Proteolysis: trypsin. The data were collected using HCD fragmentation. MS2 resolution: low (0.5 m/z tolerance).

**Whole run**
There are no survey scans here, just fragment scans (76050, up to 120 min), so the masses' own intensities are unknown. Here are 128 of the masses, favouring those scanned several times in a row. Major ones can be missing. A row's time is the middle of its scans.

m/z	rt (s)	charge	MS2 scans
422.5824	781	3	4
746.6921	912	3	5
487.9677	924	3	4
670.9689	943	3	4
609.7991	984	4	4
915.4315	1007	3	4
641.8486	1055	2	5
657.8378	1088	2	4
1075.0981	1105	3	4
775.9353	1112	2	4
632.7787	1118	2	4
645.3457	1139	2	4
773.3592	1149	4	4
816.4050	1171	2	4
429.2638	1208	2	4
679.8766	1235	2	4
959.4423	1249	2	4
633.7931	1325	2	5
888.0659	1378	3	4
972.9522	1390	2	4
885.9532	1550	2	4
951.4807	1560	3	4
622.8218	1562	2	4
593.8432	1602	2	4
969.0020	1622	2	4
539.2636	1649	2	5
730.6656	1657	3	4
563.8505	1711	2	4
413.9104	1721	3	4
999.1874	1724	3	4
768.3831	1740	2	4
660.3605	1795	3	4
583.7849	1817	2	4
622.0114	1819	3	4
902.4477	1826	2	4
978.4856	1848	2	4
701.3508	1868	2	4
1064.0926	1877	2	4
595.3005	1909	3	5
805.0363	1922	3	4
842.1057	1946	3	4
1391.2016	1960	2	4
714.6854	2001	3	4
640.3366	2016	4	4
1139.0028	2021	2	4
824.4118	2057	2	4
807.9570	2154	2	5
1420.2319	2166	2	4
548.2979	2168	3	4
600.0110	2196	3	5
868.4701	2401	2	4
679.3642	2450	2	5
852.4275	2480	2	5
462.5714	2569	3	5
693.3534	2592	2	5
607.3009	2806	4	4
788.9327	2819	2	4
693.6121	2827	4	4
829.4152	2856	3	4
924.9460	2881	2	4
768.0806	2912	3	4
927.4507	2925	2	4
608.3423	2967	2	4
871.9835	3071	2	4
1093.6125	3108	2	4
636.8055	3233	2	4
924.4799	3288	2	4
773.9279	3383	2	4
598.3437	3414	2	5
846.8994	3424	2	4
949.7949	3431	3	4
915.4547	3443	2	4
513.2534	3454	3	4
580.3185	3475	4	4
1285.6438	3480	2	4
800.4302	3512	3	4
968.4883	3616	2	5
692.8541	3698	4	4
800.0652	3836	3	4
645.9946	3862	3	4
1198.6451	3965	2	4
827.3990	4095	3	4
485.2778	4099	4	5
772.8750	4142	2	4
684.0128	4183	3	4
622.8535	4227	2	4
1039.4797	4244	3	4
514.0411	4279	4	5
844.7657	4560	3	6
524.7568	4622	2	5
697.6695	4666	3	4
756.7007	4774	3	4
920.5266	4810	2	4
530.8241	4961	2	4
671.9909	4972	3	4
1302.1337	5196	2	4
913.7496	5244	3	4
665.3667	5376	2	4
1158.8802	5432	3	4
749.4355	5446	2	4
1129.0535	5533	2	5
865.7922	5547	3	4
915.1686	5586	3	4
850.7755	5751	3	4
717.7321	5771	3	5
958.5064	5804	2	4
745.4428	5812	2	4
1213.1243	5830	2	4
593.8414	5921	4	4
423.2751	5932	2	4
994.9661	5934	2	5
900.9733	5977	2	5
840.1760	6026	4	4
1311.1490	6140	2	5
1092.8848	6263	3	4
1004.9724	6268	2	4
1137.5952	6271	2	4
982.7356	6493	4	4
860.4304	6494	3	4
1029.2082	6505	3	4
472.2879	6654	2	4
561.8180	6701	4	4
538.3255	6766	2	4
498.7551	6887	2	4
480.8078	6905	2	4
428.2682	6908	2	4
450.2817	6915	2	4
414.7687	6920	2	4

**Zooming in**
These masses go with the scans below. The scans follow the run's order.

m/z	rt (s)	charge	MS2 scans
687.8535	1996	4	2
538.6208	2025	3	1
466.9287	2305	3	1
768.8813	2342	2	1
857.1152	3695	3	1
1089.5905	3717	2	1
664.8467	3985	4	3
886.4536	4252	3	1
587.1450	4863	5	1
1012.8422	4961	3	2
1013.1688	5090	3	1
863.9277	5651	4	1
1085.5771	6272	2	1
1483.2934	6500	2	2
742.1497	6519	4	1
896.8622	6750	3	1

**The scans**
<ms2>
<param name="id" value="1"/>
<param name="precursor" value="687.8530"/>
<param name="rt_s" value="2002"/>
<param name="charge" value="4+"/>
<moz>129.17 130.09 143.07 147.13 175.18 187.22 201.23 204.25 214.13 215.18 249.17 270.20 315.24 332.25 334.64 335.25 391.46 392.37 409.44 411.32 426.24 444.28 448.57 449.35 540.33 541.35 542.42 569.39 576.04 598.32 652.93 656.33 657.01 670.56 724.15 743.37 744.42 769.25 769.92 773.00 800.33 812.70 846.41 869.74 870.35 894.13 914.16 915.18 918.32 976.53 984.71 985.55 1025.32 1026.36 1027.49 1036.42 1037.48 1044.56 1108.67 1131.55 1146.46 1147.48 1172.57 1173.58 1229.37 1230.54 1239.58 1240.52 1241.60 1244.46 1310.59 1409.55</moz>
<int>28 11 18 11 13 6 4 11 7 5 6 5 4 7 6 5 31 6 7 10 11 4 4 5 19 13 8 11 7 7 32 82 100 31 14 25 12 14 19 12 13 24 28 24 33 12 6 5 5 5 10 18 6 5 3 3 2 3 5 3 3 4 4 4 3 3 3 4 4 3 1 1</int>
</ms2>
Leading candidate: AAATEHSQRELDTVTLEDIKEHVR
Certainty: near certain
Fragment assignments: [(143.07, "b2"), (175.18, "y1"), (214.13, "b3"), (315.24, "b4"), (391.46, "y6^2"), (411.32, "y3"), (426.24, "b5-H2O"), (444.28, "b5"), (540.33, "y4"), (657.01, "b18^3"), (769.25, "y19^3 or y13-H2O^2"), (869.74, "y22^3"), (984.71, "b18^2"), (1239.58, "y10")]

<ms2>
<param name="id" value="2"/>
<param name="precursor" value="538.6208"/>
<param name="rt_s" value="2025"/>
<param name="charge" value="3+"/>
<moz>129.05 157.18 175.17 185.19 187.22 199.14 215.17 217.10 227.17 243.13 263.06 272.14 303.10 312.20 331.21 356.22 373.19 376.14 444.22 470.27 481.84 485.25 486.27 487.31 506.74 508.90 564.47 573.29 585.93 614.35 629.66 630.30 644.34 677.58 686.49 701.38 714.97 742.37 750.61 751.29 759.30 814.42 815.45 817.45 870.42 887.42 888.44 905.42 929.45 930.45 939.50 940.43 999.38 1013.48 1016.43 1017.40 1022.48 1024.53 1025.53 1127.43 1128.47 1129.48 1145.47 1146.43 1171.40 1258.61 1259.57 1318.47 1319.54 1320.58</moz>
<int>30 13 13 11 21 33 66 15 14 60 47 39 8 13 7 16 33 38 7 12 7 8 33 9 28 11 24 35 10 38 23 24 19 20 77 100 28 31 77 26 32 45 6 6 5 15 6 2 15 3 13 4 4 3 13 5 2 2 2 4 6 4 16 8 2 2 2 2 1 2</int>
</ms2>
Leading candidate: IELIEEKDAGRGLGN
Certainty: near certain
Fragment assignments: [(215.17, "a2"), (243.13, "b2"), (303.10, "y3"), (356.22, "b3"), (444.22, "y9^2"), (508.90, "y10^2"), (564.47, "y11-H2O^2"), (573.29, "y6"), (630.30, "y12^2"), (644.34, "y7"), (677.58, "y13-H2O^2"), (686.49, "y13^2"), (750.61, "y14^2"), (759.30, "y8"), (870.42, "y9-NH3"), (887.42, "y9"), (888.44, "y9 iso1"), (999.38, "y10-NH3"), (1016.43, "y10"), (1017.40, "y10 iso1"), (1127.43, "y11-H2O"), (1128.47, "y11-NH3"), (1129.48, "y11-NH3 iso1"), (1145.47, "y11"), (1146.43, "y11 iso1"), (1258.61, "y12"), (1259.57, "y12 iso1")]

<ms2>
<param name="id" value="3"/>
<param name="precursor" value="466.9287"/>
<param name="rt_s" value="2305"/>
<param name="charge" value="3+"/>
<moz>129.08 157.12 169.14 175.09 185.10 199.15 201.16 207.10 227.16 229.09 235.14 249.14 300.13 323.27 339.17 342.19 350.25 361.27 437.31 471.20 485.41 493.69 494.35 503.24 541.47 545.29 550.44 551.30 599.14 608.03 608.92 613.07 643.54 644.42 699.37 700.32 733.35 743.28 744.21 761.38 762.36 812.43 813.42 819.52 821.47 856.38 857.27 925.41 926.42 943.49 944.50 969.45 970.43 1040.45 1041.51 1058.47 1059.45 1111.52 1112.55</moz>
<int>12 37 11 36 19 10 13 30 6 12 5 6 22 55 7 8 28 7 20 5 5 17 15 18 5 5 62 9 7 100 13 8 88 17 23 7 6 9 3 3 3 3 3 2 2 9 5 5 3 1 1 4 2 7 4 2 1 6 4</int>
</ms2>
Leading candidate: DPSAIDTLLRAAR
Certainty: toss-up
Fragment assignments: [(157.12, "y1-H2O"), (175.09, "y1"), (185.10, "a2"), (229.09, "y2-NH3"), (350.25, "y6^2"), (550.44, "y10^2"), (599.14, "b6"), (613.07, "b12^2"), (699.37, "y6"), (813.42, "b8")]

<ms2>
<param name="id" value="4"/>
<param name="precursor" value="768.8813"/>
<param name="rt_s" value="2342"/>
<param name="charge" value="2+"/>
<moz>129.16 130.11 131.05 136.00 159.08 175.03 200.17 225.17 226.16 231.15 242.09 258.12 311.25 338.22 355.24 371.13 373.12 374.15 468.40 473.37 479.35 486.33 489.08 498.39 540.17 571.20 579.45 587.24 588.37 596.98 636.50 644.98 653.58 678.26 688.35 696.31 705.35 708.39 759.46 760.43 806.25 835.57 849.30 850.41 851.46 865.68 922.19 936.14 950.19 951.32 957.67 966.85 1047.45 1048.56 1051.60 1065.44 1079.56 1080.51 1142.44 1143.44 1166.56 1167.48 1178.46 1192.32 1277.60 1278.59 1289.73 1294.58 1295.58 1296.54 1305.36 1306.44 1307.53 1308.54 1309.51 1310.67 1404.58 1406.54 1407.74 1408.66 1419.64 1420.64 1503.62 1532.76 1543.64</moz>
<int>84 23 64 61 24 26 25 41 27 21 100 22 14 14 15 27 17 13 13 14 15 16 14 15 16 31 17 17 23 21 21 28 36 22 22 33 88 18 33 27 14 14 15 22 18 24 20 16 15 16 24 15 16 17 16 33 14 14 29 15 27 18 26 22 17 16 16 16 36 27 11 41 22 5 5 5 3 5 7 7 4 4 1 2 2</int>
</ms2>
Leading candidate: LQEDESFTNKNIV
Certainty: near certain
Fragment assignments: [(225.17, "b2-NH3"), (231.15, "y2"), (242.09, "b2"), (371.13, "b3"), (473.37, "y4"), (587.24, "y5 or a5"), (688.35, "y6"), (759.46, "precursor-H2O^2"), (849.30, "b7"), (1047.45, "b9-NH3"), (1051.60, "y9"), (1166.56, "y10"), (1167.48, "y10 iso1"), (1277.60, "y11-H2O"), (1278.59, "y11-H2O iso1"), (1295.58, "y11"), (1296.54, "y11 iso1"), (1306.44, "b11"), (1307.53, "b11 iso1"), (1406.54, "y12-NH3"), (1419.64, "b12")]

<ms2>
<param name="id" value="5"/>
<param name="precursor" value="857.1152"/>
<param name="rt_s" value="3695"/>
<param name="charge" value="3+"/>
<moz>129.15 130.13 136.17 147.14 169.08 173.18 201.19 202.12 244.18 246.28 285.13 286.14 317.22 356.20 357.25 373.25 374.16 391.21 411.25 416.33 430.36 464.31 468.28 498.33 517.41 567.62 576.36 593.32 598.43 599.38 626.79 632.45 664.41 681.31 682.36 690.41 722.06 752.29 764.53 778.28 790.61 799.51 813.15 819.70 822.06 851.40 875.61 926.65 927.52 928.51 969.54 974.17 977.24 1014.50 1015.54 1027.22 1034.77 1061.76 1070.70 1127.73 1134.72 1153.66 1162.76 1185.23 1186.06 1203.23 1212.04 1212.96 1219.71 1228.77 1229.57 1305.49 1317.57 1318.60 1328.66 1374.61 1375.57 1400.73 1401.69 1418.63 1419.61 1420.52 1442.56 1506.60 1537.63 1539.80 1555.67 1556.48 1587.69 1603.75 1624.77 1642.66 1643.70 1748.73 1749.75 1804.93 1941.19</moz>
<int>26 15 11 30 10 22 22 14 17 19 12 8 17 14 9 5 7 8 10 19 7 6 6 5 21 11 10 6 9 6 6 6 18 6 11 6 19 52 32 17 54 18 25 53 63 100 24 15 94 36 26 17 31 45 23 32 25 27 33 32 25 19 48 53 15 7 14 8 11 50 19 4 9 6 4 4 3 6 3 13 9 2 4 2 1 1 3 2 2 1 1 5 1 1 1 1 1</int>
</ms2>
Leading candidate: ISN[+0.9840]GEGVERVFQTHSPVVDSIAVK
Certainty: very likely
Fragment assignments: [(129.15, "y1-H2O"), (147.14, "y1"), (173.18, "a2"), (201.19, "b2"), (246.28, "y2"), (317.22, "y3"), (356.20, "b4-NH3"), (373.25, "b4"), (430.36, "y4"), (464.31, "y9^2"), (517.41, "y5"), (576.36, "y11^2"), (626.79, "y12^2"), (632.45, "y6"), (682.36, "y13-NH3^2 or y13-H2O^2"), (752.29, "y21^3"), (764.53, "y14^2"), (778.28, "b14^2"), (790.61, "y22^3"), (819.70, "y23^3"), (822.06, "b15^2"), (851.40, "precursor-H2O^3"), (927.52, "y9"), (928.51, "y9 iso1"), (969.54, "b18^2"), (1014.50, "y10"), (1015.54, "y10 iso1"), (1027.22, "b19^2"), (1034.77, "y19^2"), (1061.76, "b20-H2O^2"), (1070.70, "b20^2"), (1127.73, "y21^2"), (1134.72, "y11-NH3"), (1153.66, "b22-H2O^2"), (1162.76, "b22^2"), (1185.23, "y22^2"), (1203.23, "b23-H2O^2"), (1212.04, "b23^2"), (1219.71, "y23-H2O^2"), (1228.77, "y23^2"), (1317.57, "b12"), (1318.60, "b12 iso1"), (1400.73, "b13-H2O"), (1418.63, "b13"), (1419.61, "b13 iso1"), (1555.67, "b14"), (1556.48, "b14 iso1"), (1642.66, "b15"), (1643.70, "b15 iso1")]

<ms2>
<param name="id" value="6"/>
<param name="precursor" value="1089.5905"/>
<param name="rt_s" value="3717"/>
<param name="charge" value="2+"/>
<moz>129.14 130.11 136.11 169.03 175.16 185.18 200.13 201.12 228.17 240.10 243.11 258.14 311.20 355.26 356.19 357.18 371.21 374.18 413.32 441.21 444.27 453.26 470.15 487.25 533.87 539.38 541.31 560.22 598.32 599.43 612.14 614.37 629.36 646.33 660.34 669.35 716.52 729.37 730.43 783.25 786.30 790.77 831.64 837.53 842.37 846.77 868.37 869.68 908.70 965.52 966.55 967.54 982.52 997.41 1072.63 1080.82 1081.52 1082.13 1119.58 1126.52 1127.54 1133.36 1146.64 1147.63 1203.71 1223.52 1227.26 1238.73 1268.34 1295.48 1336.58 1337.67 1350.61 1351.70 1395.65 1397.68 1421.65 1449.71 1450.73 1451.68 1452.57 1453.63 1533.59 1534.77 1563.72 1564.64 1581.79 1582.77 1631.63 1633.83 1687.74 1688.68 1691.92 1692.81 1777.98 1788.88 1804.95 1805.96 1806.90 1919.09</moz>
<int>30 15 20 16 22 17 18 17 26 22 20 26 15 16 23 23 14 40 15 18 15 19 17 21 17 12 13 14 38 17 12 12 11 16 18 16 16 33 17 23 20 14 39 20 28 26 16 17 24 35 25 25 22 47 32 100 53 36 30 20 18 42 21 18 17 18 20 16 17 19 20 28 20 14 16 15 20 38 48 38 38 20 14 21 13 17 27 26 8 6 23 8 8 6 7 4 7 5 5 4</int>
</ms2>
Leading candidate: QELANARYNYLINQLNIK
Certainty: near certain
Fragment assignments: [(129.14, "y1-H2O"), (136.11, "Imm-Y"), (240.10, "b2-H2O"), (243.11, "y2-NH3"), (258.14, "b2"), (356.19, "y3-H2O"), (357.18, "y3-NH3"), (371.21, "b3"), (374.18, "y3"), (487.25, "y4"), (598.32, "y5-NH3"), (599.43, "y5-NH3 iso1"), (729.37, "y6"), (730.43, "y6 iso1"), (783.25, "b7"), (842.37, "y7"), (1080.82, "precursor-H2O^2"), (1081.52, "precursor-NH3^2"), (1223.52, "b10"), (1336.58, "b11"), (1395.65, "y11"), (1449.71, "b12"), (1534.77, "y12-NH3"), (1563.72, "b13"), (1691.92, "b14"), (1692.81, "b14 iso1"), (1804.95, "b15"), (1805.96, "b15 iso1"), (1919.09, "b16")]

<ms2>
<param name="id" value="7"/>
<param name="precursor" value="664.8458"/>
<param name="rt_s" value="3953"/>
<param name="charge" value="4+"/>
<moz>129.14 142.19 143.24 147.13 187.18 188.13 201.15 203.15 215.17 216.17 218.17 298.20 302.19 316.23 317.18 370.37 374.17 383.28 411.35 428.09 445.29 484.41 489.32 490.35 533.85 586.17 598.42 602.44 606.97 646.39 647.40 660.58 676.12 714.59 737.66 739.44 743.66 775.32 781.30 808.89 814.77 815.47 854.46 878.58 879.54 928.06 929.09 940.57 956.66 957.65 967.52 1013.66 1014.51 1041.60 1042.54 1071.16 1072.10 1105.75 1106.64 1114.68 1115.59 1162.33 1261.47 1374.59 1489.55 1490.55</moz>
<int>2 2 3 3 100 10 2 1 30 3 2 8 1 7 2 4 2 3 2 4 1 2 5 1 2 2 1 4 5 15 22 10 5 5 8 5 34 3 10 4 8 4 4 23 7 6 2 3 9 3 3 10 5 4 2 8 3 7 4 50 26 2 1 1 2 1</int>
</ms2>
Leading candidate: TLTISDNGVGMTRDEVIDHLGTIAK
Certainty: near certain
Fragment assignments: [(129.14, "y1-H2O"), (147.13, "y1"), (187.18, "a2"), (215.17, "b2"), (218.17, "y2"), (298.20, "b3-H2O"), (316.23, "b3"), (370.37, "y7^2"), (411.35, "b4-H2O"), (489.32, "y5"), (490.35, "y5 iso1"), (602.44, "y6"), (660.58, "precursor-H2O^4"), (676.12, "y19^3"), (714.59, "y20^3"), (737.66, "y21-H2O^3"), (739.44, "y7"), (743.66, "y21^3"), (781.30, "y22^3"), (814.77, "y23^3"), (854.46, "y8"), (878.58, "y16^2"), (928.06, "y17^2"), (940.57, "b10-H2O"), (956.66, "y18^2"), (967.52, "y9"), (1013.66, "y19^2"), (1071.16, "y20^2"), (1105.75, "y21-H2O^2"), (1114.68, "y21^2")]

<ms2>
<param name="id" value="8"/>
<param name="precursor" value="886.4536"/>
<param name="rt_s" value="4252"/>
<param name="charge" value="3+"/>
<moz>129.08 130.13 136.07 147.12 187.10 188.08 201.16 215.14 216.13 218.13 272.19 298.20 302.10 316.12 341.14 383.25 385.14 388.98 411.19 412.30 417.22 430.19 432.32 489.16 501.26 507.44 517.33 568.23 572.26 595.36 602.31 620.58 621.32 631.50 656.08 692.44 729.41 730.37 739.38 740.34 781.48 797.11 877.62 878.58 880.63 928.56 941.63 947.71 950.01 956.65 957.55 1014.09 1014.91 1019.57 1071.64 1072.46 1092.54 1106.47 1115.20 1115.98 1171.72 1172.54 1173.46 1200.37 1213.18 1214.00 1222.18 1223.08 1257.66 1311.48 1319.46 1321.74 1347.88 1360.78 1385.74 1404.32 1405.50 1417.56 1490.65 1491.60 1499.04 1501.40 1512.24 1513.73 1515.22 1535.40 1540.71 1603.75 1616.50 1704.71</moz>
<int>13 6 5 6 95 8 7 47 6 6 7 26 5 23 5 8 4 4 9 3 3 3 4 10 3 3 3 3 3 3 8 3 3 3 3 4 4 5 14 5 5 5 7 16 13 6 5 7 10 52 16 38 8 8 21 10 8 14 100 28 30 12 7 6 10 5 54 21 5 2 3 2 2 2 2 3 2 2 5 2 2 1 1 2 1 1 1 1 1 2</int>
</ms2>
Relative to scan 7, the neutral mass is about 0.98 Da heavier. Shared peaks include that scan's y2, y5, y6, y7, y16^2, y18^2, y19^2 and y20^2.
Leading candidate: TLTISDN[+0.9840]GVGMTRDEVIDHLGTIAK
Certainty: very likely
Fragment assignments: [(129.08, "y1-H2O"), (147.12, "y1"), (187.10, "a2"), (201.16, "y2-NH3"), (215.14, "b2"), (218.13, "y2"), (298.20, "b3-H2O"), (316.12, "b3"), (411.19, "b4-H2O"), (412.30, "b4-H2O iso1"), (432.32, "y4"), (489.16, "y5"), (602.31, "y6"), (656.08, "y12^2"), (739.38, "y7"), (740.34, "y7 iso1"), (878.58, "y16^2"), (880.63, "precursor-H2O^3"), (956.65, "y18^2"), (1014.09, "y19^2"), (1019.57, "b19-H2O^2"), (1071.64, "y20^2"), (1106.47, "y21-NH3^2 or y21-H2O^2"), (1115.20, "y21^2"), (1171.72, "y22^2"), (1213.18, "y23-H2O^2"), (1222.18, "y23^2")]

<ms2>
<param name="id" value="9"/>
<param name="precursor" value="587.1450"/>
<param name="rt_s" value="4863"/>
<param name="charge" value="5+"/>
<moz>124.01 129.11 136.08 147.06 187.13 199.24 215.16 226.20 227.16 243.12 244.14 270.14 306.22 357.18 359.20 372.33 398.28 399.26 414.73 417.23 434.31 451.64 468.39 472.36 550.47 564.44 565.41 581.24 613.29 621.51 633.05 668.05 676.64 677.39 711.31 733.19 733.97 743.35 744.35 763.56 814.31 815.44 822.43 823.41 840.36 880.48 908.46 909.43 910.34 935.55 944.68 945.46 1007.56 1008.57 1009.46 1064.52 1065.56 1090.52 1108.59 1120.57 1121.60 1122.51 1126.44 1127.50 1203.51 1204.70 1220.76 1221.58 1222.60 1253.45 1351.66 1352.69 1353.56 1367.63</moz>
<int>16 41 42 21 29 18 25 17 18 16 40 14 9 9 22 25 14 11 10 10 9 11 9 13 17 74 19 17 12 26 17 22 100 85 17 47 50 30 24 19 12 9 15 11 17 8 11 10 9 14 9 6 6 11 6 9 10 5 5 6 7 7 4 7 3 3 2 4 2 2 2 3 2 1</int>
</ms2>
Leading candidate: KVKEERPLFPQILSSIELLQHSLPK picked at isotope +2
Certainty: toss-up
Runners-up: KVKEERPLFPQ[+0.9840]ILSSIELLQHSLPK picked at isotope +1 (toss-up)
Fragment assignments for the leading candidate: [(129.11, "y1-H2O"), (147.06, "y1"), (226.20, "y2-H2O"), (227.16, "y2-NH3"), (243.12, "b4^2"), (244.14, "y2"), (357.18, "y3"), (434.31, "b7^2"), (468.39, "y8^2 or b4-NH3"), (564.44, "b9^2"), (581.24, "y5"), (633.05, "y11^2"), (676.64, "y12^2"), (733.19, "y13^2"), (822.43, "y7"), (935.55, "y8"), (1064.52, "y9"), (1127.50, "b9"), (1351.66, "y12"), (1352.69, "b11"), (1353.56, "b11 iso1")]

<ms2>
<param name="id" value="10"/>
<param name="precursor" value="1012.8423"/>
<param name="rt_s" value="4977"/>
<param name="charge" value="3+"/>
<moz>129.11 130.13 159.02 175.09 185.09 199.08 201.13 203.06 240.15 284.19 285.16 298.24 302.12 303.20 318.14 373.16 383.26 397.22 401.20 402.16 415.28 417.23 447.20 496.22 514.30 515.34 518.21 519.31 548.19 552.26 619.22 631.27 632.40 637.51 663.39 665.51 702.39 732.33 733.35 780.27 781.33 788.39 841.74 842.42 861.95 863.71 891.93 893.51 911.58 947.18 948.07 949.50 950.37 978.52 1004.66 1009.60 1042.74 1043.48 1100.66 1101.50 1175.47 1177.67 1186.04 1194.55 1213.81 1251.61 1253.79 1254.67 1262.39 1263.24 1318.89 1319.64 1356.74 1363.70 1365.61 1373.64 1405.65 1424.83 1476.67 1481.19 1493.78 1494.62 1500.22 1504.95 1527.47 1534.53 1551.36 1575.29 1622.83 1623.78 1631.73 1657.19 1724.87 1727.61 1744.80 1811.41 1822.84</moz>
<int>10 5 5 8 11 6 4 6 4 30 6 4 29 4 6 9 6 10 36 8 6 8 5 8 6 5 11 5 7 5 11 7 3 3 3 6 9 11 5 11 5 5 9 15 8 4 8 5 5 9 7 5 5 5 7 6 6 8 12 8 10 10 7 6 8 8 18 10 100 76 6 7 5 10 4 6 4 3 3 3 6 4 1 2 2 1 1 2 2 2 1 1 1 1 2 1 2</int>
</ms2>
Leading candidate: TTVVIPPQNDIDLHANDMNFVAIAENGK
Certainty: near certain
Fragment assignments: [(129.11, "y1-H2O"), (175.09, "a2"), (185.09, "b2-H2O"), (203.06, "b2"), (284.19, "b3-H2O"), (302.12, "b3"), (318.14, "y3"), (373.16, "a4"), (383.26, "b4-H2O"), (401.20, "b4"), (402.16, "b4 iso1"), (447.20, "y4"), (496.22, "b5-H2O"), (514.30, "b5"), (518.21, "y5"), (631.27, "y6"), (632.40, "y6 iso1"), (702.39, "y7"), (841.74, "y23^3"), (950.37, "b9"), (1175.47, "y11-H2O"), (1213.81, "y22^2"), (1251.61, "b23-NH3^2 or b23-H2O^2"), (1262.39, "y23^2"), (1318.89, "y24^2"), (1405.65, "y13-NH3"), (1476.67, "y14-NH3"), (1493.78, "y14"), (1494.62, "y14 iso1")]

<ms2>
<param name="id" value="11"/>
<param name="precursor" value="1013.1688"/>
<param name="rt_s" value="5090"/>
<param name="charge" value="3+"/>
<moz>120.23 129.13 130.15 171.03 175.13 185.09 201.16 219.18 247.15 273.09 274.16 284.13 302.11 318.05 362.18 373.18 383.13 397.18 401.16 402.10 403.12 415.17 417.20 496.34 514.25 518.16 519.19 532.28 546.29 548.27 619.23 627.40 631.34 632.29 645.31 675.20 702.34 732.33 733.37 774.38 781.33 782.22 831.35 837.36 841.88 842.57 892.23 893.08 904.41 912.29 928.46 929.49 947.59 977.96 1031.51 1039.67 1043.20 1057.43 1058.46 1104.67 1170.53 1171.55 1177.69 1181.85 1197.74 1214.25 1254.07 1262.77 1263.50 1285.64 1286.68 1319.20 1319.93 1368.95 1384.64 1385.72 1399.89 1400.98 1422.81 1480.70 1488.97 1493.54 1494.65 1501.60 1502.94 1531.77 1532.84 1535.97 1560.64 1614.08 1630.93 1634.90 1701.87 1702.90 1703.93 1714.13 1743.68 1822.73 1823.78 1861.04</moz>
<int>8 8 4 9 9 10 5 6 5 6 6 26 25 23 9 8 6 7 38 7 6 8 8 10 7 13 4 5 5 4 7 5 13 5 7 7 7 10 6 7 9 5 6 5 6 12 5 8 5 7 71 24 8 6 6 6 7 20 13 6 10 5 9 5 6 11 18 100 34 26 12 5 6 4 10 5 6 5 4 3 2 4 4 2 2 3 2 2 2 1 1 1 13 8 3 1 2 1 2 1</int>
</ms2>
Leading candidate: TTVVIPPQ[+0.9840]NDIDLHANDMNFVAIAENGK
Certainty: toss-up
Runners-up: TTVVIPPQN[+0.9840]DIDLHANDMNFVAIAENGK (toss-up)
Fragment assignments for the leading candidate: [(129.13, "y1-H2O"), (175.13, "a2"), (185.09, "b2-H2O"), (284.13, "b3-H2O"), (302.11, "b3"), (318.05, "y3"), (373.18, "a4"), (383.13, "b4-H2O"), (401.16, "b4"), (402.10, "b4 iso1"), (496.34, "b5-H2O"), (514.25, "b5"), (518.16, "y5"), (519.19, "y5 iso1"), (631.34, "y6"), (632.29, "y6 iso1"), (702.34, "y7"), (837.36, "b8"), (1214.25, "y22^2"), (1254.07, "y23-NH3^2 or y23-H2O^2"), (1262.77, "y23^2"), (1319.20, "y24^2"), (1493.54, "y14"), (1494.65, "y14 iso1")]

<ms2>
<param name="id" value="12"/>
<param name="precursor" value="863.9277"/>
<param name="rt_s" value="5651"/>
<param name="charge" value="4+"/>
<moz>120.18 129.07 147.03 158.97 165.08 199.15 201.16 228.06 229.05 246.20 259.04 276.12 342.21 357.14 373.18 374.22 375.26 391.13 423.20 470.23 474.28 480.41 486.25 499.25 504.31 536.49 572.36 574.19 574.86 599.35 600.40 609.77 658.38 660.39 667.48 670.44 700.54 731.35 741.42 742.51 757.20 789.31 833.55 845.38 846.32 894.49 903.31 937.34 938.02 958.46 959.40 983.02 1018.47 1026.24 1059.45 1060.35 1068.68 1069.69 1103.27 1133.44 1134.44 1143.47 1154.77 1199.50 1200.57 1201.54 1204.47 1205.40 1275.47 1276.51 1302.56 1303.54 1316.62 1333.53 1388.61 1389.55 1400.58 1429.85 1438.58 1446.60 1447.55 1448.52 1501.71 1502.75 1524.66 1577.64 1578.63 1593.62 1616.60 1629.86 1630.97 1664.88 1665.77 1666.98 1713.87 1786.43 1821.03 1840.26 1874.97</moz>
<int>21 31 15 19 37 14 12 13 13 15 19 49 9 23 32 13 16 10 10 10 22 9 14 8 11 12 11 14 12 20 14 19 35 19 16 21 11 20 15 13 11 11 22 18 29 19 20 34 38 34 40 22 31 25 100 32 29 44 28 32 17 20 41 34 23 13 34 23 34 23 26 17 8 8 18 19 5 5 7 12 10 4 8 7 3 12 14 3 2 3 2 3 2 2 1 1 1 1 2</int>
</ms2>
Leading candidate: FQDEEVQRDVSIMPYKIIGADNGDAWLDVK picked at isotope +1
Certainty: toss-up
Runners-up: FQDEEVQRDVSIMPYKIIGADN[+0.9840]GDAWLDVK (toss-up)
Fragment assignments for the leading candidate: [(120.18, "Imm-F"), (129.07, "y1-H2O"), (147.03, "y1"), (158.97, "Imm-W"), (246.20, "y2"), (259.04, "b2-NH3"), (276.12, "b2"), (373.18, "b3-H2O"), (391.13, "b3"), (474.28, "y4"), (574.19, "b9^2"), (660.39, "y5"), (667.48, "b11^2"), (731.35, "y6"), (789.31, "b13^2"), (846.32, "y7"), (903.31, "y8"), (938.02, "y17^2"), (1069.69, "b28^3"), (1275.47, "b22^2"), (1316.62, "b11-NH3"), (1333.53, "b11"), (1429.85, "b12-NH3"), (1446.60, "b12"), (1447.55, "b12 iso1"), (1577.64, "b13"), (1578.63, "b13 iso1"), (1874.97, "y17")]

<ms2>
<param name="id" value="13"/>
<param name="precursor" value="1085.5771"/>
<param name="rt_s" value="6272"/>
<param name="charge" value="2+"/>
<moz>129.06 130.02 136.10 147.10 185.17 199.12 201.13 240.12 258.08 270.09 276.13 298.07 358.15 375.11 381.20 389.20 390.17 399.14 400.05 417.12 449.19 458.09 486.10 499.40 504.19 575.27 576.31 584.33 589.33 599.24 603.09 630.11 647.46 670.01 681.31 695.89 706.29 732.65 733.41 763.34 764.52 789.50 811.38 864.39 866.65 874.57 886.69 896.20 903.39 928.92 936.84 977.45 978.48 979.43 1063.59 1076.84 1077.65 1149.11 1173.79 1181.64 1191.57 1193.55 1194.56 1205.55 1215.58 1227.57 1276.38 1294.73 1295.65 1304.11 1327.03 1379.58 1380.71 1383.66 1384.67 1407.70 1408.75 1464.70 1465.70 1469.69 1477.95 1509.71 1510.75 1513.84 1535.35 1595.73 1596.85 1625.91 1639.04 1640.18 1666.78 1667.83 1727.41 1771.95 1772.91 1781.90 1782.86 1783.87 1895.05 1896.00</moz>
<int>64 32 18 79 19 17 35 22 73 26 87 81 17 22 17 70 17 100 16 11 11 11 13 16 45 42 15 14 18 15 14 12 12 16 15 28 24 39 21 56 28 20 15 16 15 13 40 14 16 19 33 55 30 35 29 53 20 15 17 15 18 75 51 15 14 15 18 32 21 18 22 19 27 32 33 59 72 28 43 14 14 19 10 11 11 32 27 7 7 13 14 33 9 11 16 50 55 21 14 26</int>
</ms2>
Leading candidate: [+27.9949]-GLVTPVLRDVDTLGMADIEK
Certainty: likely
Fragment assignments: [(129.06, "y1-H2O"), (147.10, "y1"), (199.12, "b2"), (258.08, "y2-H2O"), (270.09, "a3"), (276.13, "y2"), (298.07, "b3"), (381.20, "b4-H2O"), (389.20, "y3"), (390.17, "y3 iso1"), (399.14, "b4"), (400.05, "b4 iso1"), (504.19, "y4"), (575.27, "y5"), (576.31, "y5 iso1"), (706.29, "y6"), (763.34, "y7"), (764.52, "y7 iso1"), (864.39, "b8"), (886.69, "y16^2"), (936.84, "y17^2"), (977.45, "y9"), (978.48, "y9 iso1"), (979.43, "b9"), (1076.84, "precursor-H2O^2"), (1191.57, "y11"), (1193.55, "b11"), (1194.56, "b11 iso1"), (1294.73, "b12"), (1295.65, "b12 iso1"), (1407.70, "b13"), (1464.70, "b14"), (1595.73, "b15"), (1596.85, "b15 iso1"), (1639.04, "a16"), (1666.78, "b16"), (1771.95, "y16"), (1781.90, "b17"), (1782.86, "b17 iso1"), (1895.05, "b18")]

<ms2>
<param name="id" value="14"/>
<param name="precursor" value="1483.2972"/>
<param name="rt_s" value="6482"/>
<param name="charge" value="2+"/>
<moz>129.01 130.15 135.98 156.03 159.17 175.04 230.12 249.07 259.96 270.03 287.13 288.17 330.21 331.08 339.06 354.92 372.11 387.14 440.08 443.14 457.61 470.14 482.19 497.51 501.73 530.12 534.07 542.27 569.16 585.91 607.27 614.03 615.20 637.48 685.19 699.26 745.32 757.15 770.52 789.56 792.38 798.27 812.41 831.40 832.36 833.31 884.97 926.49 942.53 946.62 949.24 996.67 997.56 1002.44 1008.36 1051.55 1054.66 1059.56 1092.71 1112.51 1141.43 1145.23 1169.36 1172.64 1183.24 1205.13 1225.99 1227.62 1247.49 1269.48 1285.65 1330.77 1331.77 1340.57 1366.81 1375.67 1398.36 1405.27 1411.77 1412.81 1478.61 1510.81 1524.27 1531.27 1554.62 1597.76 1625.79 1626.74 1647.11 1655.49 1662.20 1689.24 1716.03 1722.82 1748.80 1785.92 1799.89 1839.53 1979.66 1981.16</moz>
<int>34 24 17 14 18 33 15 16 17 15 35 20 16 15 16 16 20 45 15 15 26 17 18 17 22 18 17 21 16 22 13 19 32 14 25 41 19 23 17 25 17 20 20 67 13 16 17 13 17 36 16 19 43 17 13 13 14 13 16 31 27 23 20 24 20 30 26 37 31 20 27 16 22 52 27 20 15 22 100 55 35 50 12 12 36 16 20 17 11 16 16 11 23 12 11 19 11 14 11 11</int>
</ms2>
Leading candidate: SQAIEGLVKAN[+0.9840]DIDVPAALIDSEIDVLR
Certainty: near certain
Fragment assignments: [(175.04, "y1"), (270.03, "b3-NH3 or y2-H2O"), (287.13, "b3"), (372.11, "a4"), (387.14, "y3"), (569.16, "b6-NH3"), (615.20, "y5"), (699.26, "b7"), (770.52, "a8"), (798.27, "b8"), (831.40, "y7"), (832.36, "y7 iso1"), (926.49, "b9"), (946.62, "y8"), (997.56, "b10"), (1059.56, "y9"), (1112.51, "b11"), (1172.64, "y10"), (1227.62, "b12"), (1340.57, "b13"), (1375.67, "y26^2"), (1411.77, "y13"), (1412.81, "y13 iso1"), (1510.81, "y14"), (1554.62, "b15"), (1625.79, "y15"), (1626.74, "y15 iso1"), (1722.82, "b17")]

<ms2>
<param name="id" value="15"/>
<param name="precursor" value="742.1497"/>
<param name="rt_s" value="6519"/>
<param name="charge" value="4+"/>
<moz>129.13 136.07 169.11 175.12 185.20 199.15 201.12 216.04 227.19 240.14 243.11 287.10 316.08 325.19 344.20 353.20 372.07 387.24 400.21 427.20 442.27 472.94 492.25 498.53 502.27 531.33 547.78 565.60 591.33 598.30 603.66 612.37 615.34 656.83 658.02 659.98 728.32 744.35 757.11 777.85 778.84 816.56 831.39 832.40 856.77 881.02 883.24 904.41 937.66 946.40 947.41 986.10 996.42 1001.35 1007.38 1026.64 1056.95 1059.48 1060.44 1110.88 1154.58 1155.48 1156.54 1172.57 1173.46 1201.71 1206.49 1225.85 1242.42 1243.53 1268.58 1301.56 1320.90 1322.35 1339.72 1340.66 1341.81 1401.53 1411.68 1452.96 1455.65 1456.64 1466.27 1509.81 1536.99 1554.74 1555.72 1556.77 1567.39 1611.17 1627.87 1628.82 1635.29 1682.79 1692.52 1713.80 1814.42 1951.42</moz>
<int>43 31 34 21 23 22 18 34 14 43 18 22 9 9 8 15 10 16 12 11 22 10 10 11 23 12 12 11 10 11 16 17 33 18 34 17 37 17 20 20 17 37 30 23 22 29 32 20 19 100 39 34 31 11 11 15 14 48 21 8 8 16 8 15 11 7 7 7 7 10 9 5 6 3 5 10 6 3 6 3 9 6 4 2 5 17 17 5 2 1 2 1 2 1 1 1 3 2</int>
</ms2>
Same neutral mass as scan 14, in a different charge state. The peaks in common include scan 14's y1, y3, y5, y7, y8, y9, y10 and y13.
Leading candidate: SQAIEGLVKAN[+0.9840]DIDVPAALIDSEIDVLR
Certainty: very likely
Fragment assignments: [(175.12, "y1"), (216.04, "b2"), (287.10, "b3"), (387.24, "y3"), (400.21, "b4"), (502.27, "y4"), (598.30, "y5-NH3"), (615.34, "y5"), (658.02, "y12^2"), (728.32, "b14^2"), (744.35, "y6"), (777.85, "b15^2"), (831.39, "y7"), (946.40, "y8"), (947.41, "y8 iso1"), (1059.48, "y9"), (1060.44, "y9 iso1"), (1154.58, "y10-H2O"), (1172.57, "y10"), (1173.46, "y10 iso1"), (1243.53, "y11"), (1339.72, "b26^2"), (1340.66, "b13"), (1341.81, "b13 iso1"), (1411.68, "y13"), (1455.65, "b14"), (1456.64, "b14 iso1"), (1554.74, "b15"), (1555.72, "b15 iso1")]

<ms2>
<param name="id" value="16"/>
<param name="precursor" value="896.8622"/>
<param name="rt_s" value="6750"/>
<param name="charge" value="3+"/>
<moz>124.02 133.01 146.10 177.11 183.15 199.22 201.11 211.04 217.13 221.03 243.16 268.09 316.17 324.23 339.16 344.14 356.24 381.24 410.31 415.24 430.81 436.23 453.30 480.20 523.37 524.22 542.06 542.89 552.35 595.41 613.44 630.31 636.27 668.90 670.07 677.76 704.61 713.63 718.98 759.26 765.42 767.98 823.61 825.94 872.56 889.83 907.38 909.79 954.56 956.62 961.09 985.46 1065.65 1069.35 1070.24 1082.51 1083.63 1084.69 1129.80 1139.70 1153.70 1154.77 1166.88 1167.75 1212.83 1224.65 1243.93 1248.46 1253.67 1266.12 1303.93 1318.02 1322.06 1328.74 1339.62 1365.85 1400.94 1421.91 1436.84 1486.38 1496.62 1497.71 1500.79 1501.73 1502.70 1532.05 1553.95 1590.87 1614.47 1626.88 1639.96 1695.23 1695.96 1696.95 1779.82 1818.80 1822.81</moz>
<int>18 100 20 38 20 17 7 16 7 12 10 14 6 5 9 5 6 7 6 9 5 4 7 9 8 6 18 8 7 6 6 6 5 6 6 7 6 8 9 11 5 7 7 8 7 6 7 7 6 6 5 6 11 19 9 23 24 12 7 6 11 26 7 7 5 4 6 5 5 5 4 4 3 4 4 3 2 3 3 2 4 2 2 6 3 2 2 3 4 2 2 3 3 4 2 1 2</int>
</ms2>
Leading candidate: GLPLGLVTN[+0.9840]KPTPFVAPLLEALDIAK
Certainty: toss-up
Runners-up: GLPLGLVTNKPTPFVAPLLEALDIAK picked at isotope +1 (long shot)
Fragment assignments for the leading candidate: [(201.11, "y2-NH3"), (268.09, "b3"), (381.24, "b4"), (542.06, "y10^2 or y5-NH3"), (630.31, "y6"), (718.98, "b14^2"), (759.26, "y7"), (872.56, "y8"), (985.46, "y9"), (1065.65, "b21^2"), (1069.35, "y20^2"), (1082.51, "y10"), (1153.70, "y11"), (1154.77, "y22^2"), (1436.84, "b14")]

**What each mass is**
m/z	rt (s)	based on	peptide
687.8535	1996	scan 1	AAATEHSQRELDTVTLEDIKEHVR
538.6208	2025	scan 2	IELIEEKDAGRGLGN
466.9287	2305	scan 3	DPSAIDTLLRAAR (uncertain)
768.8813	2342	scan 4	LQEDESFTNKNIV
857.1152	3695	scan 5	ISN[+0.9840]GEGVERVFQTHSPVVDSIAVK
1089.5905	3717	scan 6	QELANARYNYLINQLNIK
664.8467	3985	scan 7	TLTISDNGVGMTRDEVIDHLGTIAK
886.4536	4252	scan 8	TLTISDN[+0.9840]GVGMTRDEVIDHLGTIAK
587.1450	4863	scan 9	KVKEERPLFPQILSSIELLQHSLPK picked at isotope +2 (uncertain)
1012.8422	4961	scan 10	TTVVIPPQNDIDLHANDMNFVAIAENGK
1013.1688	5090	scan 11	TTVVIPPQ[+0.9840]NDIDLHANDMNFVAIAENGK (site uncertain)
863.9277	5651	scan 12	FQDEEVQRDVSIMPYKIIGADNGDAWLDVK picked at isotope +1 (uncertain)
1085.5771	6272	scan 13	[+27.9949]-GLVTPVLRDVDTLGMADIEK (uncertain)
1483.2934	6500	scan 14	SQAIEGLVKAN[+0.9840]DIDVPAALIDSEIDVLR
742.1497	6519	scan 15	SQAIEGLVKAN[+0.9840]DIDVPAALIDSEIDVLR
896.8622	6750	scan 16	GLPLGLVTN[+0.9840]KPTPFVAPLLEALDIAK (only a guess)